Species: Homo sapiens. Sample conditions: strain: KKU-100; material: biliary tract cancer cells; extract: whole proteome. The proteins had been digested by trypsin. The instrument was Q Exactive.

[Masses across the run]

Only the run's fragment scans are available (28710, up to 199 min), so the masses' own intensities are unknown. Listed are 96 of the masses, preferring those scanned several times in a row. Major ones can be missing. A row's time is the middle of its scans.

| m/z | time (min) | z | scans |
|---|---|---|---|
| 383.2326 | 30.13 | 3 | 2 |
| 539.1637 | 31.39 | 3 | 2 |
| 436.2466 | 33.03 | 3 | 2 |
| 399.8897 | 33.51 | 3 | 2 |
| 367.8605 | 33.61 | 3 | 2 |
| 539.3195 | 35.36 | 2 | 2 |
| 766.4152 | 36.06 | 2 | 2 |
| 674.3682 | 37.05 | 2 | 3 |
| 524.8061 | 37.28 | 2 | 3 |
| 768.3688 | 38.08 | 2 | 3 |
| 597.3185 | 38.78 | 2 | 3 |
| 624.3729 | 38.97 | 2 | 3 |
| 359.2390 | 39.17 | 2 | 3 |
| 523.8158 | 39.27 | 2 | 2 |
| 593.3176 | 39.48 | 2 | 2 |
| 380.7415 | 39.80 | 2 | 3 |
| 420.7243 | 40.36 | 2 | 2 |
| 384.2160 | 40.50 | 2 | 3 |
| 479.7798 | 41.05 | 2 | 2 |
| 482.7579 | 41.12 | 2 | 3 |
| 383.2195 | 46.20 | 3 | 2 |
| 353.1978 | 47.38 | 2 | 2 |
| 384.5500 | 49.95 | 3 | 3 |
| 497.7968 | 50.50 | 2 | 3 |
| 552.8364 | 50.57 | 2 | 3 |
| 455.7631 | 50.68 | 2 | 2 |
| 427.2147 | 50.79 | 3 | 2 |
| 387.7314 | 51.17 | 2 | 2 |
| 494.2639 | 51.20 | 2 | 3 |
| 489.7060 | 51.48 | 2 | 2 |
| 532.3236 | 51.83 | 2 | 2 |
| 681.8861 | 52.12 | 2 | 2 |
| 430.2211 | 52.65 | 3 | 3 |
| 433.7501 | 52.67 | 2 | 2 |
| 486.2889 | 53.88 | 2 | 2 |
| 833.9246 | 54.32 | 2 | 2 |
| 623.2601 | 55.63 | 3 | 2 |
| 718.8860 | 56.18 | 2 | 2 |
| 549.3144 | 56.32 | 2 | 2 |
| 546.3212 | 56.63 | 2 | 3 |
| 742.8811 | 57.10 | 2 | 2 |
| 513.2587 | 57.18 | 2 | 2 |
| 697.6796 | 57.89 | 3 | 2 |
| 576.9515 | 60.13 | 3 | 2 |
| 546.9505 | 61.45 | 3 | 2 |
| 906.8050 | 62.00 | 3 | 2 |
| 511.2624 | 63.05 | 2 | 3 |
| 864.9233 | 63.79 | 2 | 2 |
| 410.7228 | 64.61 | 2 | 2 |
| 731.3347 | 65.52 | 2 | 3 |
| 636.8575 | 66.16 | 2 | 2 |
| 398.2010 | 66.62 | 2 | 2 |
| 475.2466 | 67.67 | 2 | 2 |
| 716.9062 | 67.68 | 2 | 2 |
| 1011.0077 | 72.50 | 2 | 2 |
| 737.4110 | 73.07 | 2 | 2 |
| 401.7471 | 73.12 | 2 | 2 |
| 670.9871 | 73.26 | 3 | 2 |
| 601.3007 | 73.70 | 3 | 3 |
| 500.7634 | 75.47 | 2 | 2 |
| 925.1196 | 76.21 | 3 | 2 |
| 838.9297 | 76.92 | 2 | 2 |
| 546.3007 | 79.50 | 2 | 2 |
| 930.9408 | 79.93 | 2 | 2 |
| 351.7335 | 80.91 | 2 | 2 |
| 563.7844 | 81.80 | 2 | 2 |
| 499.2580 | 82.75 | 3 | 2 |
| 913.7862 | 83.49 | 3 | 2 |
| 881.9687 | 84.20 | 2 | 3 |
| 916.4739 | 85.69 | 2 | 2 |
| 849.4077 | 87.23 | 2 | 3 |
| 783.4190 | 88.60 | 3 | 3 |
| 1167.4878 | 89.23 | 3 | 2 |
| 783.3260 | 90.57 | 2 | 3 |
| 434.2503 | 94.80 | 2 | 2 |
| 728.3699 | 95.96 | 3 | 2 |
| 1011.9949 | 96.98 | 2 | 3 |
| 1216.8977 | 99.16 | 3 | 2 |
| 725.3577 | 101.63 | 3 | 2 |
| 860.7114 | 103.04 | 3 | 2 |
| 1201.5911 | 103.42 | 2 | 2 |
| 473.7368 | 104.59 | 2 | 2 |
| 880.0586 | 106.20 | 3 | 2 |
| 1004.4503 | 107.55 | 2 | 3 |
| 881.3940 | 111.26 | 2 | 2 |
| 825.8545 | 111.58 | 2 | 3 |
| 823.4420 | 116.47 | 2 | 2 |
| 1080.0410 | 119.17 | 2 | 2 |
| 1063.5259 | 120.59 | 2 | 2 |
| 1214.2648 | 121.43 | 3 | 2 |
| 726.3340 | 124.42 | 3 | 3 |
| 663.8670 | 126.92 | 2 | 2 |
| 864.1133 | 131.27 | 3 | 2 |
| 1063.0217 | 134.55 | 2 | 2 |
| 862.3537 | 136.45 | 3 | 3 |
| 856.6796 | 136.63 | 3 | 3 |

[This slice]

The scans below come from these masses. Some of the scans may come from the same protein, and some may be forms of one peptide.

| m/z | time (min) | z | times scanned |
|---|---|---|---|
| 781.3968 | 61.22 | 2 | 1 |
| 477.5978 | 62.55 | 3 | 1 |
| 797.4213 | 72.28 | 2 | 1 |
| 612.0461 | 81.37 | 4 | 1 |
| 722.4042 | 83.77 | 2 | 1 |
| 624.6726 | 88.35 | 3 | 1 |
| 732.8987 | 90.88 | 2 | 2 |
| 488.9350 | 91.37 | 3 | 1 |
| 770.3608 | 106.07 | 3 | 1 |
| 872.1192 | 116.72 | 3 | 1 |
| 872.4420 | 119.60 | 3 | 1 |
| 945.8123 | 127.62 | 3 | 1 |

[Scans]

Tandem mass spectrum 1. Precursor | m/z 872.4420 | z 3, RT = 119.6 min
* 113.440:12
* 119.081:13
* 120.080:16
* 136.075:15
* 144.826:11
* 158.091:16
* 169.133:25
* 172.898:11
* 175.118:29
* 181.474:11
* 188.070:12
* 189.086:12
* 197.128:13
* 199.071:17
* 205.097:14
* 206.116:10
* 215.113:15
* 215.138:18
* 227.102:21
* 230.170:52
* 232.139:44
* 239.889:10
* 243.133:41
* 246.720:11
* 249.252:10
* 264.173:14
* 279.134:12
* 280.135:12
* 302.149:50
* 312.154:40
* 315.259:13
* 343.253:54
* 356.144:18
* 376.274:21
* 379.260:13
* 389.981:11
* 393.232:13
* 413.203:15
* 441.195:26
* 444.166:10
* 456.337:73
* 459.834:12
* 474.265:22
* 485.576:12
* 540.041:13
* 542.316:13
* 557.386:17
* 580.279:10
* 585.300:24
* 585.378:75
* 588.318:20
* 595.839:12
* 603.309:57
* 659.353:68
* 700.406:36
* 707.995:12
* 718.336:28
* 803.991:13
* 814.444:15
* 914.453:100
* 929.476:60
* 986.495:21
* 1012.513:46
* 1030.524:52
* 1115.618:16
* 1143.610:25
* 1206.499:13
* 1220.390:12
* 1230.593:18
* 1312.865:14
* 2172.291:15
Best hit: [+229.1629]-LIEN[+0.9840]NDTILESTQPVDELEGR (confidence 0.90)
Source protein: Serine protease FAM111A (FAM111A, Q96PZ2)
Peaks accounted for: 158.09 = y1-NH3; 169.13 = internal PV-CO; 175.12 = y1; 189.09 = internal ST; 197.13 = internal PV; 215.11 = y2-NH3; 215.14 = internal TI; 230.17 = tag ion; 232.14 = y2; 243.13 = internal IE; 312.15 = internal PVD; 315.26 = a1; 343.25 = b1; 441.20 = internal PVDE; 456.34 = b2; 474.27 = y4; 557.39 = a3; 585.30 = y5-H2O; 585.38 = b3; 603.31 = y5; 700.41 = b4; 718.34 = y6; 814.44 = b5; 914.45 = y8; 929.48 = b6; 1012.51 = b7-H2O; 1030.52 = b7; 1115.62 = a8; 1143.61 = b8; 1230.59 = y11

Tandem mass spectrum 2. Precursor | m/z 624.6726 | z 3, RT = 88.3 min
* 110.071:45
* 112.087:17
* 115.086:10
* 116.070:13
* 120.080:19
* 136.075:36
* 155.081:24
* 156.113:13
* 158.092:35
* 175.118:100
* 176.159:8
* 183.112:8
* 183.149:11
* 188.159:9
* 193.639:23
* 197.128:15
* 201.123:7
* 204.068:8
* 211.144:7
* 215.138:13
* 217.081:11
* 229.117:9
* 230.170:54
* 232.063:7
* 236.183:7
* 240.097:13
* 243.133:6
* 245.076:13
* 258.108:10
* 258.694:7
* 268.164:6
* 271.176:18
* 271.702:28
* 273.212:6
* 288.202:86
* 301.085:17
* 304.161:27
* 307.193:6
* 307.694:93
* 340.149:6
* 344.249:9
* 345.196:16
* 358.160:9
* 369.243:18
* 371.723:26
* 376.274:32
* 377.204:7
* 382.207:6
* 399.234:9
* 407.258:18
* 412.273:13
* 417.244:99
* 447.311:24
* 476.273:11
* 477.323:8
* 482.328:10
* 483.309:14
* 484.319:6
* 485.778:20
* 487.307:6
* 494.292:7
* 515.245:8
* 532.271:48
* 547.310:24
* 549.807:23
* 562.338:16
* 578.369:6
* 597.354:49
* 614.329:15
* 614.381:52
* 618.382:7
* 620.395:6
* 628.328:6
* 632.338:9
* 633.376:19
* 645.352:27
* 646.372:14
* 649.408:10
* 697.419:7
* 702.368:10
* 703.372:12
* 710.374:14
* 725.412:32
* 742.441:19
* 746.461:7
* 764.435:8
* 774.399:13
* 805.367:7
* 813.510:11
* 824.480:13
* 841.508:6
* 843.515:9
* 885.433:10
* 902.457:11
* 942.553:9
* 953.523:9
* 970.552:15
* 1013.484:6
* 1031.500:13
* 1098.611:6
Best hit: [+229.1629]-RLDQVEQELN[+0.9840]ELR (confidence 0.99)
Source protein: Structural maintenance of chromosomes protein 3 (SMC3, Q9UQE7)
Peaks accounted for: 112.09 = imm R-NH3; 158.09 = y1-NH3; 175.12 = y1; 193.64 = b1(2+); 201.12 = internal LD-CO; 215.14 = internal EL-CO; 217.08 = internal N[+0.9840]E-CO; 229.12 = internal LD; 230.17 = tag ion; 240.10 = internal EQ-H2O; 243.13 = internal EL; 245.08 = internal N[+0.9840]E; 258.11 = internal EQ; 271.18 = y2-NH3; 288.20 = y2; 307.69 = b3(2+); 340.15 = internal ELN[+0.9840]-H2O; 358.16 = internal ELN[+0.9840]; 371.72 = b4(2+); 399.23 = y3-H2O; 417.24 = y3; 482.33 = b2-NH3; 485.78 = b6(2+); 515.25 = y4-NH3; 532.27 = y4; 549.81 = b7(2+); 597.35 = b3-NH3; 614.33 = b8(2+); 614.38 = b3; 628.33 = y5-NH3; 645.35 = y5; 725.41 = b4-NH3; 742.44 = b4; 774.40 = y6; 813.51 = a5; 824.48 = b5-NH3; 841.51 = b5; 885.43 = y7-NH3; 902.46 = y7; 942.55 = a6; 953.52 = b6-NH3; 970.55 = b6; 1013.48 = y8-H2O; 1031.50 = y8; 1098.61 = b7

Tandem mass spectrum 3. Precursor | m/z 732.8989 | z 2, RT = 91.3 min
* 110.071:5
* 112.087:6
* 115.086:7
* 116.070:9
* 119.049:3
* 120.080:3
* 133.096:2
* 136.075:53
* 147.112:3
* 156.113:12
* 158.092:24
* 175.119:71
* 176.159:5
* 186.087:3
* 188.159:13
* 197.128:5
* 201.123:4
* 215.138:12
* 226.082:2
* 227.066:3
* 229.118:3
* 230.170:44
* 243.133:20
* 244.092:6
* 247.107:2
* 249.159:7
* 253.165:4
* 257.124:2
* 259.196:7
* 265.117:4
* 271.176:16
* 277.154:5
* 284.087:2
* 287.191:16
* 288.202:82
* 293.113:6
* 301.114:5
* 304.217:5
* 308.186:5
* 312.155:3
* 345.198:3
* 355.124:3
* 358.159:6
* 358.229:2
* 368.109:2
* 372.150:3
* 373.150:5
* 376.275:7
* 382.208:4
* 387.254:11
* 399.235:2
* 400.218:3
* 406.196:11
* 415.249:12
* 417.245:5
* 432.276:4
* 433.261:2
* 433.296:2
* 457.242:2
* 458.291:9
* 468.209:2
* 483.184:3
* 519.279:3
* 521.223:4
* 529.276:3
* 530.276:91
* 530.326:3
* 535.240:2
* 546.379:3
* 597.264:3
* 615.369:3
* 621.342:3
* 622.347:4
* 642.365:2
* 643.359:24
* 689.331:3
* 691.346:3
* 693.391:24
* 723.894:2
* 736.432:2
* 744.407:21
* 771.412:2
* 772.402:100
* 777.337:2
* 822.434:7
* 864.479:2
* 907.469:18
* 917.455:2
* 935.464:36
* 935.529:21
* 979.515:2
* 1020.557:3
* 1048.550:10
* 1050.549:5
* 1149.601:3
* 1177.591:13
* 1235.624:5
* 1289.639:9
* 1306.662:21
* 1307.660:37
Best hit: [+229.1629]-GQDIEYIEIR (confidence 0.99)
Source protein: DNA repair protein RAD50 (RAD50, Q92878)
Peaks accounted for: 112.09 = imm R-NH3; 136.08 = imm Y; 158.09 = y1-NH3; 175.12 = y1; 201.12 = internal DI-CO; 215.14 = internal IE-CO; 229.12 = internal DI; 230.17 = tag ion; 243.13 = internal IE; 244.09 = internal QD; 249.16 = internal YI-CO; 259.20 = a1; 265.12 = internal EY-CO; 271.18 = y2-NH3; 277.15 = internal YI; 287.19 = b1; 288.20 = y2; 293.11 = internal EY; 358.16 = internal DIE; 387.25 = a2; 399.24 = y3-H2O; 400.22 = y3-NH3; 406.20 = internal IEY; 415.25 = b2; 417.25 = y3; 519.28 = internal IEYI; 521.22 = internal DIEY; 530.28 = b3; 530.33 = y4; 535.24 = internal EYIE; 615.37 = a4; 643.36 = b4; 693.39 = y5; 723.89 = precursor-H2O(2+); 744.41 = a5; 772.40 = b5; 822.43 = y6; 907.47 = a6; 917.46 = b6-H2O; 935.46 = b6; 1020.56 = a7; 1048.55 = b7; 1050.55 = y8; 1149.60 = a8; 1177.59 = b8

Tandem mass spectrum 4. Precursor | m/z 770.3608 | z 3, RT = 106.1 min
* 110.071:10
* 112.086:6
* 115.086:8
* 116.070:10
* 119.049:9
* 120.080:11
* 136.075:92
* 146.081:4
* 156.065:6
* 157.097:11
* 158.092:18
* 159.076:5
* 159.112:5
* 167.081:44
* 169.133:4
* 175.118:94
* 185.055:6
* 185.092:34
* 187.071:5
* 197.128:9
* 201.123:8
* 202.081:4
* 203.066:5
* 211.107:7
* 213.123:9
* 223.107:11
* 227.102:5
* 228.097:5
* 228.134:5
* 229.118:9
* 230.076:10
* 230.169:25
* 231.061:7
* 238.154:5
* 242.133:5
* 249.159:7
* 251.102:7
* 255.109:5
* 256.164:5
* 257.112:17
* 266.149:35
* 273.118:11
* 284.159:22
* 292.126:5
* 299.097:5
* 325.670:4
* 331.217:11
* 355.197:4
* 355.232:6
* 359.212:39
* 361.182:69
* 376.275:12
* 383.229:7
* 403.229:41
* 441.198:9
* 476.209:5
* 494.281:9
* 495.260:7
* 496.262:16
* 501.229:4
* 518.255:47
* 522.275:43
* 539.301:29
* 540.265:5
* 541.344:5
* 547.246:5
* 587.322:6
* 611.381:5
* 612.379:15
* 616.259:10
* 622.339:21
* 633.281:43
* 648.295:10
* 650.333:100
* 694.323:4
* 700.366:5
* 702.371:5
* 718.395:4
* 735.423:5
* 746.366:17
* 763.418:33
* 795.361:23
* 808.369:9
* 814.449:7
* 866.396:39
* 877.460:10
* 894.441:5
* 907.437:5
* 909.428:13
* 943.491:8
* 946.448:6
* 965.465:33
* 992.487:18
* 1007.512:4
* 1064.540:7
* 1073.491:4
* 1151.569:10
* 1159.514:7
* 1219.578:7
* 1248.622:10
Best hit: [+229.1629]-EYQLNDSASYYLN[+0.9840]DLDR (confidence 0.99)
Source protein: Guanine nucleotide-binding protein G(i) subunit alpha-3 (GNAI3, P08754)
Peaks accounted for: 112.09 = imm R-NH3; 136.08 = imm Y; 158.09 = y1-NH3; 159.08 = internal SA; 175.12 = y1; 185.06 = internal DS-H2O; 201.12 = internal LN[+0.9840]-CO; 202.08 = internal ND-CO; 203.07 = internal DS; 223.11 = internal SY-CO; 228.13 = internal LN; 229.12 = internal LN[+0.9840]; 230.08 = internal ND; 230.17 = tag ion; 231.06 = internal N[+0.9840]D; 251.10 = internal SY; 273.12 = y2-NH3; 292.13 = internal YQ; 331.22 = a1; 359.21 = b1; 403.23 = y3; 494.28 = a2; 501.23 = y4-NH3; 518.26 = y4; 522.28 = b2; 616.26 = y5-NH3; 622.34 = a3; 633.28 = y5; 650.33 = b3; 735.42 = a4; 746.37 = y6; 763.42 = b4; 877.46 = b5; 909.43 = y7; 992.49 = b6; 1159.51 = y9; 1219.58 = b9-H2O

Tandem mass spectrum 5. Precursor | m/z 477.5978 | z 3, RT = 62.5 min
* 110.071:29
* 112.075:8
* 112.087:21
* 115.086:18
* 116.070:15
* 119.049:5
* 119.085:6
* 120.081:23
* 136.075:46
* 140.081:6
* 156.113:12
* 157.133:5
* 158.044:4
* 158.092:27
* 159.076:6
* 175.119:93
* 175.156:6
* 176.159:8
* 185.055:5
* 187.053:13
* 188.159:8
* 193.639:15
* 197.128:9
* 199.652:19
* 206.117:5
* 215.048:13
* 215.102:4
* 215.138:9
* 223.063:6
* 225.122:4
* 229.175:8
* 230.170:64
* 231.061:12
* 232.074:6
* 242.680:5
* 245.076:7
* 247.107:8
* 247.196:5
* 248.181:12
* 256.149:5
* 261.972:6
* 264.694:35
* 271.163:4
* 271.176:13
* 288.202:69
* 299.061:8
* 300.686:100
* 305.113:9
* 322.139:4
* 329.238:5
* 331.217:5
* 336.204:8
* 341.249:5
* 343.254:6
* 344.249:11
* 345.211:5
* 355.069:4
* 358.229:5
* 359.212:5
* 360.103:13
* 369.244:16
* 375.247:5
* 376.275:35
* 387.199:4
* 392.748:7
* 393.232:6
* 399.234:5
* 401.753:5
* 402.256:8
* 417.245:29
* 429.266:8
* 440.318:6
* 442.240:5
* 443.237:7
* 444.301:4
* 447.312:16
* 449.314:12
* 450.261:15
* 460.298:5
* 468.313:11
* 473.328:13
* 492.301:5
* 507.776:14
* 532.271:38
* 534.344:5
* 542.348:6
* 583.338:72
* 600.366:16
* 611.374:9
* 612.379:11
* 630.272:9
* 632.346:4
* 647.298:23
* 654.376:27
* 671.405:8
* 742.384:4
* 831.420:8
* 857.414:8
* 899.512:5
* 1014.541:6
Best hit: [+229.1629]-RVDALN[+0.9840]DEIR (confidence 0.99)
Source protein: Structural maintenance of chromosomes protein 3 (SMC3, Q9UQE7)
Peaks accounted for: 112.09 = imm R-NH3; 158.09 = y1-NH3; 175.12 = y1; 193.64 = b1(2+); 215.10 = internal VD; 230.17 = tag ion; 231.06 = internal N[+0.9840]D; 245.08 = internal DE; 271.18 = y2-NH3; 288.20 = y2; 300.69 = b3(2+); 336.20 = b4(2+); 360.10 = internal N[+0.9840]DE; 392.75 = b5(2+); 399.23 = y3-H2O; 417.25 = y3; 450.26 = b6(2+); 468.31 = b2-NH3; 507.78 = b7(2+); 532.27 = y4; 583.34 = b3-NH3; 600.37 = b3; 630.27 = y5-NH3; 647.30 = y5; 654.38 = b4-NH3; 671.41 = b4; 831.42 = y7; 899.51 = b6; 1014.54 = b7

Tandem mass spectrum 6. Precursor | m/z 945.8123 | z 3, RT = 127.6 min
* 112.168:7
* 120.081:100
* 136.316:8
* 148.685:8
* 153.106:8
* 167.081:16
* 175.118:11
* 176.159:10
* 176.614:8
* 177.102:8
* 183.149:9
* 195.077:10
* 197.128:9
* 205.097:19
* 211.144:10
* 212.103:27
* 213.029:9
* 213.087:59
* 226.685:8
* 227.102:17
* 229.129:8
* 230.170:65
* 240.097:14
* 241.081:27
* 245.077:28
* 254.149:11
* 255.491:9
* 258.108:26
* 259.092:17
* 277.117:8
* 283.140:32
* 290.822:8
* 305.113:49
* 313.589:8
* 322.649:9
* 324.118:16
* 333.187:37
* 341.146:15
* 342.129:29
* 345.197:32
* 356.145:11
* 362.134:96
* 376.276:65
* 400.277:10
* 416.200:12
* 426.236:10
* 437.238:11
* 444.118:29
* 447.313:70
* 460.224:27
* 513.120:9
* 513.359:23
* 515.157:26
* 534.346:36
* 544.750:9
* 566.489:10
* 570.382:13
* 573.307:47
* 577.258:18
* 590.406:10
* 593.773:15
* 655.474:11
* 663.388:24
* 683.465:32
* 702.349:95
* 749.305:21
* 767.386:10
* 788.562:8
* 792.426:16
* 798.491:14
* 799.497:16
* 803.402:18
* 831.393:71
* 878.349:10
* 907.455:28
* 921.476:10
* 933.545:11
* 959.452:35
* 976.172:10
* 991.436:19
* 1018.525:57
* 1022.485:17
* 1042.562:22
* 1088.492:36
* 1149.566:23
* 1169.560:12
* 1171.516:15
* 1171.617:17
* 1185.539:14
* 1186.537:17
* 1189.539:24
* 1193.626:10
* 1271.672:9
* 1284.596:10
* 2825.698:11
Best hit: [+229.1629]-N[+0.9840]DIEEQETLLGTIMPEEESAK[+229.1629] (confidence 0.99)
Source protein: DNA repair protein RAD50 (RAD50, Q92878)
Peaks accounted for: 230.17 = tag ion; 345.20 = b1; 356.15 = internal PEE; 376.28 = y1; 447.31 = y2; 460.22 = b2; 534.35 = y3; 573.31 = b3; 663.39 = y4; 702.35 = b4; 792.43 = y5; 803.40 = a5; 831.39 = b5; 921.48 = y6; 959.45 = b6; 1018.53 = y7; 1088.49 = b7; 1149.57 = y8; 1189.54 = b8

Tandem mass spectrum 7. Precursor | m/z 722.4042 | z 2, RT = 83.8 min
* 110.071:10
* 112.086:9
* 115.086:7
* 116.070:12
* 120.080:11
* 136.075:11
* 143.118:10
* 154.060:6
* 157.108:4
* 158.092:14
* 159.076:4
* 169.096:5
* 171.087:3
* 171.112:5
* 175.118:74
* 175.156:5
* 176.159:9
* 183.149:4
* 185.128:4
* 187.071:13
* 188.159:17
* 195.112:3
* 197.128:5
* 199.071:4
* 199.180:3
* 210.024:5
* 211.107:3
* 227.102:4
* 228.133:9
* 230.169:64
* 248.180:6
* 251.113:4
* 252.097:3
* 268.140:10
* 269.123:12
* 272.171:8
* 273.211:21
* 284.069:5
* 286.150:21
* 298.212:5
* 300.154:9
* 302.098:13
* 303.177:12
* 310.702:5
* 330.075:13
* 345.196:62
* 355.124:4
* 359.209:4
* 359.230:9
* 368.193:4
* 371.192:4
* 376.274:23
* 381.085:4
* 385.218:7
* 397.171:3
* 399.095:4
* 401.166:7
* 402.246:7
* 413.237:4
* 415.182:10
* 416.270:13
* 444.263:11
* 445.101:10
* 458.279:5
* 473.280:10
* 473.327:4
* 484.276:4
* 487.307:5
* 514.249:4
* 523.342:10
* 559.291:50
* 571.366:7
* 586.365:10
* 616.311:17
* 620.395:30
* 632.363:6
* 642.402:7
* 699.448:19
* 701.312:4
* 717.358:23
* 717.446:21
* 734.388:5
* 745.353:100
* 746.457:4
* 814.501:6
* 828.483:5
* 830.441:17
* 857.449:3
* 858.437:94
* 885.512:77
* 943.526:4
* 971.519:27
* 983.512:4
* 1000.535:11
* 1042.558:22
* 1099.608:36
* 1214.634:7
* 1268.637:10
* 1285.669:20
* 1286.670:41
Best hit: [+229.1629]-DVN[+0.9840]GELIAVQR (confidence 0.99)
Source protein: DNA repair protein RAD50 (RAD50, Q92878)
Peaks accounted for: 112.09 = imm R-NH3; 143.12 = internal AV-CO; 157.11 = y1-H2O; 158.09 = y1-NH3; 159.08 = internal GE-CO; 171.11 = internal AV; 175.12 = y1; 185.13 = internal IA; 187.07 = internal GE; 228.13 = internal VQ; 230.17 = tag ion; 286.15 = y2-NH3; 298.21 = internal LIA; 300.15 = internal GEL; 302.10 = internal N[+0.9840]GE; 303.18 = y2; 345.20 = b1; 385.22 = y3-NH3; 401.17 = internal VN[+0.9840]GE; 402.25 = y3; 413.24 = internal GELI; 415.18 = internal N[+0.9840]GEL; 416.27 = a2; 444.26 = b2; 473.28 = y4; 559.29 = b3; 586.37 = y5; 616.31 = b4; 699.45 = y6; 717.36 = a5; 745.35 = b5; 828.48 = y7; 830.44 = a6; 858.44 = b6; 885.51 = y8; 943.53 = a7; 971.52 = b7; 983.51 = y9-NH3; 1000.54 = y9; 1042.56 = b8; 1099.61 = y10

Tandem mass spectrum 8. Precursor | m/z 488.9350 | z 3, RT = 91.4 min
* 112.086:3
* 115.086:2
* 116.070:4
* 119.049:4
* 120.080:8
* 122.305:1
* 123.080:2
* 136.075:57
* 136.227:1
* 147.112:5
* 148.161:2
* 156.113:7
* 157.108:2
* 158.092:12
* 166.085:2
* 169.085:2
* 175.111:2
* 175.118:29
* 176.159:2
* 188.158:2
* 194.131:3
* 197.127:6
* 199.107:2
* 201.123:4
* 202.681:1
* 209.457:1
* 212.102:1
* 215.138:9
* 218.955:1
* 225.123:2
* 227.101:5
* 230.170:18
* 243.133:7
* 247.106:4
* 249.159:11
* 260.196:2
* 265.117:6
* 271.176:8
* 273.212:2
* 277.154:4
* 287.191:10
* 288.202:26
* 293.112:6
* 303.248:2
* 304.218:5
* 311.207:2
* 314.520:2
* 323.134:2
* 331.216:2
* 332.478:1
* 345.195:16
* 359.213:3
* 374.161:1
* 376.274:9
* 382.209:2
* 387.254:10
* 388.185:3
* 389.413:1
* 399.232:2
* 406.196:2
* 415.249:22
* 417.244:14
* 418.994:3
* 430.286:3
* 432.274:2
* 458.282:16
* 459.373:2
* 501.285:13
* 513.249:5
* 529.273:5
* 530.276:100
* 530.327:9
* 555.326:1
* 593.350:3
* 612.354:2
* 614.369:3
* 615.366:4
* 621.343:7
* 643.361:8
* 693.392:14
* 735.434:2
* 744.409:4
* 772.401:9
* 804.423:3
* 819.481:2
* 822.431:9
Same neutral mass as scan 3, in a different charge state and at about the same time. Shared peaks include scan 3's b4, b5, y1, y2, y3, y4, y5 and y6.
Best hit: [+229.1629]-GQDIEYIEIR (confidence 0.99)
Source protein: DNA repair protein RAD50 (RAD50, Q92878)
Peaks accounted for: 112.09 = imm R-NH3; 136.08 = imm Y; 157.11 = y1-H2O; 158.09 = y1-NH3; 175.12 = y1; 215.14 = internal IE-CO; 225.12 = internal IE-H2O; 230.17 = tag ion; 243.13 = internal IE; 249.16 = internal YI-CO; 265.12 = internal EY-CO; 271.18 = y2-NH3; 277.15 = internal YI; 287.19 = b1; 288.20 = y2; 293.11 = internal EY; 387.25 = a2; 388.19 = internal IEY-H2O; 399.23 = y3-H2O; 406.20 = internal IEY; 415.25 = b2; 417.24 = y3; 513.25 = b3-NH3; 530.28 = b3; 530.33 = y4; 615.37 = a4; 643.36 = b4; 693.39 = y5; 744.41 = a5; 772.40 = b5; 804.42 = y6-H2O; 822.43 = y6

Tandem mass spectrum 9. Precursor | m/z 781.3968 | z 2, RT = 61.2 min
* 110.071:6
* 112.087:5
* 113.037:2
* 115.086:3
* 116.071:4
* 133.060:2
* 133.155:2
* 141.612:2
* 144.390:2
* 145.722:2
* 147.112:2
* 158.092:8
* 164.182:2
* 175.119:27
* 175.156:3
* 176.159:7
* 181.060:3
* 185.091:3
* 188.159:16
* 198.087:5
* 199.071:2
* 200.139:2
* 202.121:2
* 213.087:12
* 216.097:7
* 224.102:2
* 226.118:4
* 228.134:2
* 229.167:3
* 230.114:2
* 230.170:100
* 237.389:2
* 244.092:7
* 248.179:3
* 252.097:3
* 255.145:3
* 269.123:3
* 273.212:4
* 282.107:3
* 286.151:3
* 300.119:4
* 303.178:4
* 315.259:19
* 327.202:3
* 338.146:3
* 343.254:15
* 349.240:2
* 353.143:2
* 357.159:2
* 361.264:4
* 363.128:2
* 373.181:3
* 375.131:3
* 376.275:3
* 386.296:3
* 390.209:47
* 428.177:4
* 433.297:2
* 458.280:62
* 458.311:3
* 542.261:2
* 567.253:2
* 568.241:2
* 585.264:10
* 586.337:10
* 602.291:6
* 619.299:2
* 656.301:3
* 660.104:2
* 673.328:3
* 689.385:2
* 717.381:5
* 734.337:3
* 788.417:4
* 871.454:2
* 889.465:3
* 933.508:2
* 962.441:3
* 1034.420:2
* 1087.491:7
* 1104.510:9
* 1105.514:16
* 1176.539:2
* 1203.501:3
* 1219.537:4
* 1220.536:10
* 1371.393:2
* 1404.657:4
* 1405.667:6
Best hit: [+229.1629]-IN[+0.9840]QMATAPDSQR (confidence 0.99)
Source protein: Structural maintenance of chromosomes protein 3 (SMC3, Q9UQE7)
Peaks accounted for: 112.09 = imm R-NH3; 158.09 = y1-NH3; 175.12 = y1; 185.09 = internal PD-CO; 198.09 = internal SQ-H2O; 213.09 = internal PD; 216.10 = internal SQ; 230.17 = tag ion; 244.09 = internal N[+0.9840]Q; 282.11 = internal PDS-H2O; 286.15 = y2-NH3; 300.12 = internal PDS; 303.18 = y2; 315.26 = a1; 343.25 = b1; 373.18 = y3-NH3; 375.13 = internal N[+0.9840]QM; 390.21 = y3; 428.18 = internal PDSQ; 458.28 = b2; 585.26 = y5-NH3; 586.34 = b3; 602.29 = y5; 656.30 = y6-NH3; 673.33 = y6; 689.39 = a4; 717.38 = b4; 788.42 = b5; 871.45 = b6-H2O; 889.47 = b6; 1087.49 = y10-NH3; 1104.51 = y10; 1219.54 = y11

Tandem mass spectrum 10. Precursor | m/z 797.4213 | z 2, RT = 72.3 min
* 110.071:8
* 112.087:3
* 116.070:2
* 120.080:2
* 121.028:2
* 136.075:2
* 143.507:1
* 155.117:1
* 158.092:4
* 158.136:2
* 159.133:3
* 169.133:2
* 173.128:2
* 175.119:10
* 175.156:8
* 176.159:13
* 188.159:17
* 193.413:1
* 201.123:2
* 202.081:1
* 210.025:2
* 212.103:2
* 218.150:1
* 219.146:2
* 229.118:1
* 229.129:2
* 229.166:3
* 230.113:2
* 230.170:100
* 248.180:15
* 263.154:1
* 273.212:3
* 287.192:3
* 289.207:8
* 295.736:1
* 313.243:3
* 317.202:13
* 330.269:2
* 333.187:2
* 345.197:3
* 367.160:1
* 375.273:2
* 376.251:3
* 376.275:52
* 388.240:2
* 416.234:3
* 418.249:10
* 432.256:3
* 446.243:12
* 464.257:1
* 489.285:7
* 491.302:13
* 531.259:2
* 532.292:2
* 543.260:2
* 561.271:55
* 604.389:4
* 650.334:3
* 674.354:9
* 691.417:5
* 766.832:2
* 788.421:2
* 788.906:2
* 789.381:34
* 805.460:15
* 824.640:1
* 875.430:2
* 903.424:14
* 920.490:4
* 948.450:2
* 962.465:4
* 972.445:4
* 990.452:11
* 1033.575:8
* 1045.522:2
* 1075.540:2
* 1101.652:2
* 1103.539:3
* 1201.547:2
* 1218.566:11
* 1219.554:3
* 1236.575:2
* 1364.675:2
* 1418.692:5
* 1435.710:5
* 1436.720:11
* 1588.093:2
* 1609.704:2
Best hit: [+229.1629]-SEDLDNSIDK[+229.1629] (confidence 0.99)
Source protein: Structural maintenance of chromosomes protein 3 (SMC3, Q9UQE7)
Peaks accounted for: 173.13 = internal SI-CO; 201.12 = internal SI; 202.08 = internal NS; 229.12 = internal DL; 230.17 = tag ion; 289.21 = a1; 317.20 = b1; 376.28 = y1; 418.25 = a2; 446.24 = b2; 491.30 = y2; 543.26 = b3-H2O; 561.27 = b3; 604.39 = y3; 674.35 = b4; 691.42 = y4; 788.42 = precursor-H2O(2+); 788.91 = precursor-NH3(2+); 789.38 = b5; 805.46 = y5; 875.43 = a6; 903.42 = b6; 920.49 = y6; 962.47 = a7; 972.45 = b7-H2O; 990.45 = b7; 1033.58 = y7; 1075.54 = a8; 1103.54 = b8; 1201.55 = b9-NH3; 1218.57 = b9

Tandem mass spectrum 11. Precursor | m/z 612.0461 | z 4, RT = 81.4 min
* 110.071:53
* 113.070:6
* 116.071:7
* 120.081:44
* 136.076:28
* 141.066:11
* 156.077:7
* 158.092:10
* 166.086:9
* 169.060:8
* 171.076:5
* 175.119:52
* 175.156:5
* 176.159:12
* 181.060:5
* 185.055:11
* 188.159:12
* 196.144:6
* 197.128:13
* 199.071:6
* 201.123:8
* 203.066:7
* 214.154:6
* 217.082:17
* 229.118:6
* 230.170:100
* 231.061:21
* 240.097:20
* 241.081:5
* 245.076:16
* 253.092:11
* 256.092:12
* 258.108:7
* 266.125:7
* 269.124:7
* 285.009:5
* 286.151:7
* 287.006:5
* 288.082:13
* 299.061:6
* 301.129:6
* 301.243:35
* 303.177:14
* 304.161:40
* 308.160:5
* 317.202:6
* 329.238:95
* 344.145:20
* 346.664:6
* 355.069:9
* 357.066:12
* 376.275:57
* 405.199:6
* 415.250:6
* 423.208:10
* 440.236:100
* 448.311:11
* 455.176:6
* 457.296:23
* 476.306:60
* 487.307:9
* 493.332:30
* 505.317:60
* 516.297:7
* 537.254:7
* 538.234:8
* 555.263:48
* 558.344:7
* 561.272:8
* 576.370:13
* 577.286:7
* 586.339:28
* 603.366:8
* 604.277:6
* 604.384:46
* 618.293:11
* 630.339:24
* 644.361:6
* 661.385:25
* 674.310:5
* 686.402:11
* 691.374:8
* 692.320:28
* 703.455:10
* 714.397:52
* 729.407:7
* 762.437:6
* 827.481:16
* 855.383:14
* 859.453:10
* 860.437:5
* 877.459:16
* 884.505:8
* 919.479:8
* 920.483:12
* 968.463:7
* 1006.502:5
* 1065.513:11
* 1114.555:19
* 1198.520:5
Best hit: [+229.1629]-VFQGTDEQLN[+0.9840]DLYHN[+0.9840]HQR (confidence 0.90)
Source protein: DNA repair protein RAD50 (RAD50, Q92878)
Peaks accounted for: 110.07 = imm H; 120.08 = imm F; 136.08 = imm Y; 158.09 = y1-NH3; 175.12 = y1; 199.07 = internal TD-H2O; 201.12 = internal LN[+0.9840]-CO; 203.07 = internal N[+0.9840]D-CO; 217.08 = internal TD; 229.12 = internal LN[+0.9840]; 230.17 = tag ion; 231.06 = internal N[+0.9840]D; 240.10 = internal EQ-H2O; 245.08 = internal DE; 253.09 = internal HN[+0.9840]; 258.11 = internal EQ; 266.13 = internal HQ; 286.15 = y2-NH3; 301.13 = internal YH; 301.24 = a1; 303.18 = y2; 329.24 = b1; 344.15 = internal LN[+0.9840]D; 346.66 = y5(2+); 423.21 = y3-NH3; 440.24 = y3; 448.31 = a2; 476.31 = b2; 537.25 = y4-H2O; 538.23 = y4-NH3; 555.26 = y4; 576.37 = a3; 644.36 = b4-NH3; 661.39 = b4; 692.32 = y5; 762.44 = b5; 855.38 = y6; 859.45 = b6-H2O; 860.44 = b6-NH3; 877.46 = b6; 968.46 = y7; 1006.50 = b7; 1198.52 = y9

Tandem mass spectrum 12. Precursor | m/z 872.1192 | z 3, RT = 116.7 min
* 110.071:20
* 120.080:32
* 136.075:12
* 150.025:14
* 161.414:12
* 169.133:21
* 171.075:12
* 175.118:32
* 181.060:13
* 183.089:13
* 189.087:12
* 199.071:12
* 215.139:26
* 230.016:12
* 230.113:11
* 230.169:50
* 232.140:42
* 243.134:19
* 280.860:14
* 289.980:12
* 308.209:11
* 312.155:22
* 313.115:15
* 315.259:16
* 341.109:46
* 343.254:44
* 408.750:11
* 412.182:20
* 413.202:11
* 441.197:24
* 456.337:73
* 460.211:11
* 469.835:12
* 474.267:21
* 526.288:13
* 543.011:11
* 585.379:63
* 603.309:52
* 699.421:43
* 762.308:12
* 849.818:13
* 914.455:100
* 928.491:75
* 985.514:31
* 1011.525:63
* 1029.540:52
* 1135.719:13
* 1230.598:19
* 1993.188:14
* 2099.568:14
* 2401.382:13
Relative to scan 1, this peptide measures about 0.97 Da lighter. Recurring here: scan 1's b2, b3, y1, y2, y4, y5, y8 and y11. Shifted by that mass: scan 1's b4 to 699.42, b6 to 928.49, b7 to 1029.54.
Best hit: [+229.1629]-LIENNDTILESTQPVDELEGR (confidence 0.99)
Source protein: Serine protease FAM111A (FAM111A, Q96PZ2)
Peaks accounted for: 171.08 = internal ST-H2O; 175.12 = y1; 189.09 = internal ST; 215.14 = internal TI; 230.11 = internal TQ; 230.17 = tag ion; 232.14 = y2; 243.13 = internal IE; 312.16 = internal PVD; 315.26 = a1; 343.25 = b1; 441.20 = internal PVDE; 456.34 = b2; 474.27 = y4; 585.38 = b3; 603.31 = y5; 699.42 = b4; 914.46 = y8; 928.49 = b6; 1011.53 = b7-H2O; 1029.54 = b7; 1230.60 = y11

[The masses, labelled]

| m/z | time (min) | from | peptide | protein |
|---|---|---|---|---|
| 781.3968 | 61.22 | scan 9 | [+229.1629]-IN[+0.9840]QMATAPDSQR | SMC3 |
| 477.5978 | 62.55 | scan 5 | [+229.1629]-RVDALN[+0.9840]DEIR | SMC3 |
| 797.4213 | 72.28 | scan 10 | [+229.1629]-SEDLDNSIDK[+229.1629] | SMC3 |
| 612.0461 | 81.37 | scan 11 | [+229.1629]-VFQGTDEQLN[+0.9840]DLYHN[+0.9840]HQR | RAD50 |
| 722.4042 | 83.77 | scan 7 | [+229.1629]-DVN[+0.9840]GELIAVQR | RAD50 |
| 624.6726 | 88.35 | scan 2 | [+229.1629]-RLDQVEQELN[+0.9840]ELR | SMC3 |
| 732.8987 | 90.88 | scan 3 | [+229.1629]-GQDIEYIEIR | RAD50 |
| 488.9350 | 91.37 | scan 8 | [+229.1629]-GQDIEYIEIR | RAD50 |
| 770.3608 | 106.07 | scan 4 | [+229.1629]-EYQLNDSASYYLN[+0.9840]DLDR | GNAI3 |
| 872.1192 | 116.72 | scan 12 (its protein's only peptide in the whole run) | [+229.1629]-LIENNDTILESTQPVDELEGR | FAM111A (rests on one peptide) |
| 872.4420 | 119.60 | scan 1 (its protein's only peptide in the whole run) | [+229.1629]-LIEN[+0.9840]NDTILESTQPVDELEGR | FAM111A (rests on one peptide) |
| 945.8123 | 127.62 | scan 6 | [+229.1629]-N[+0.9840]DIEEQETLLGTIMPEEESAK[+229.1629] | RAD50 |

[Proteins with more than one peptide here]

- Scans 2, 5, 9 and 10: 4 peptides of Structural maintenance of chromosomes protein 3 (SMC3, Q9UQE7). These scans cover residues 144-155, 796-805, 839-851 and 880-889 of its 1217 residues.
- Scans 3, 6, 7, 8 and 11: 4 peptides of DNA repair protein RAD50 (RAD50, Q92878). These scans cover residues 88-98, 296-313, 766-786 and 1157-1166 of its 1312 residues.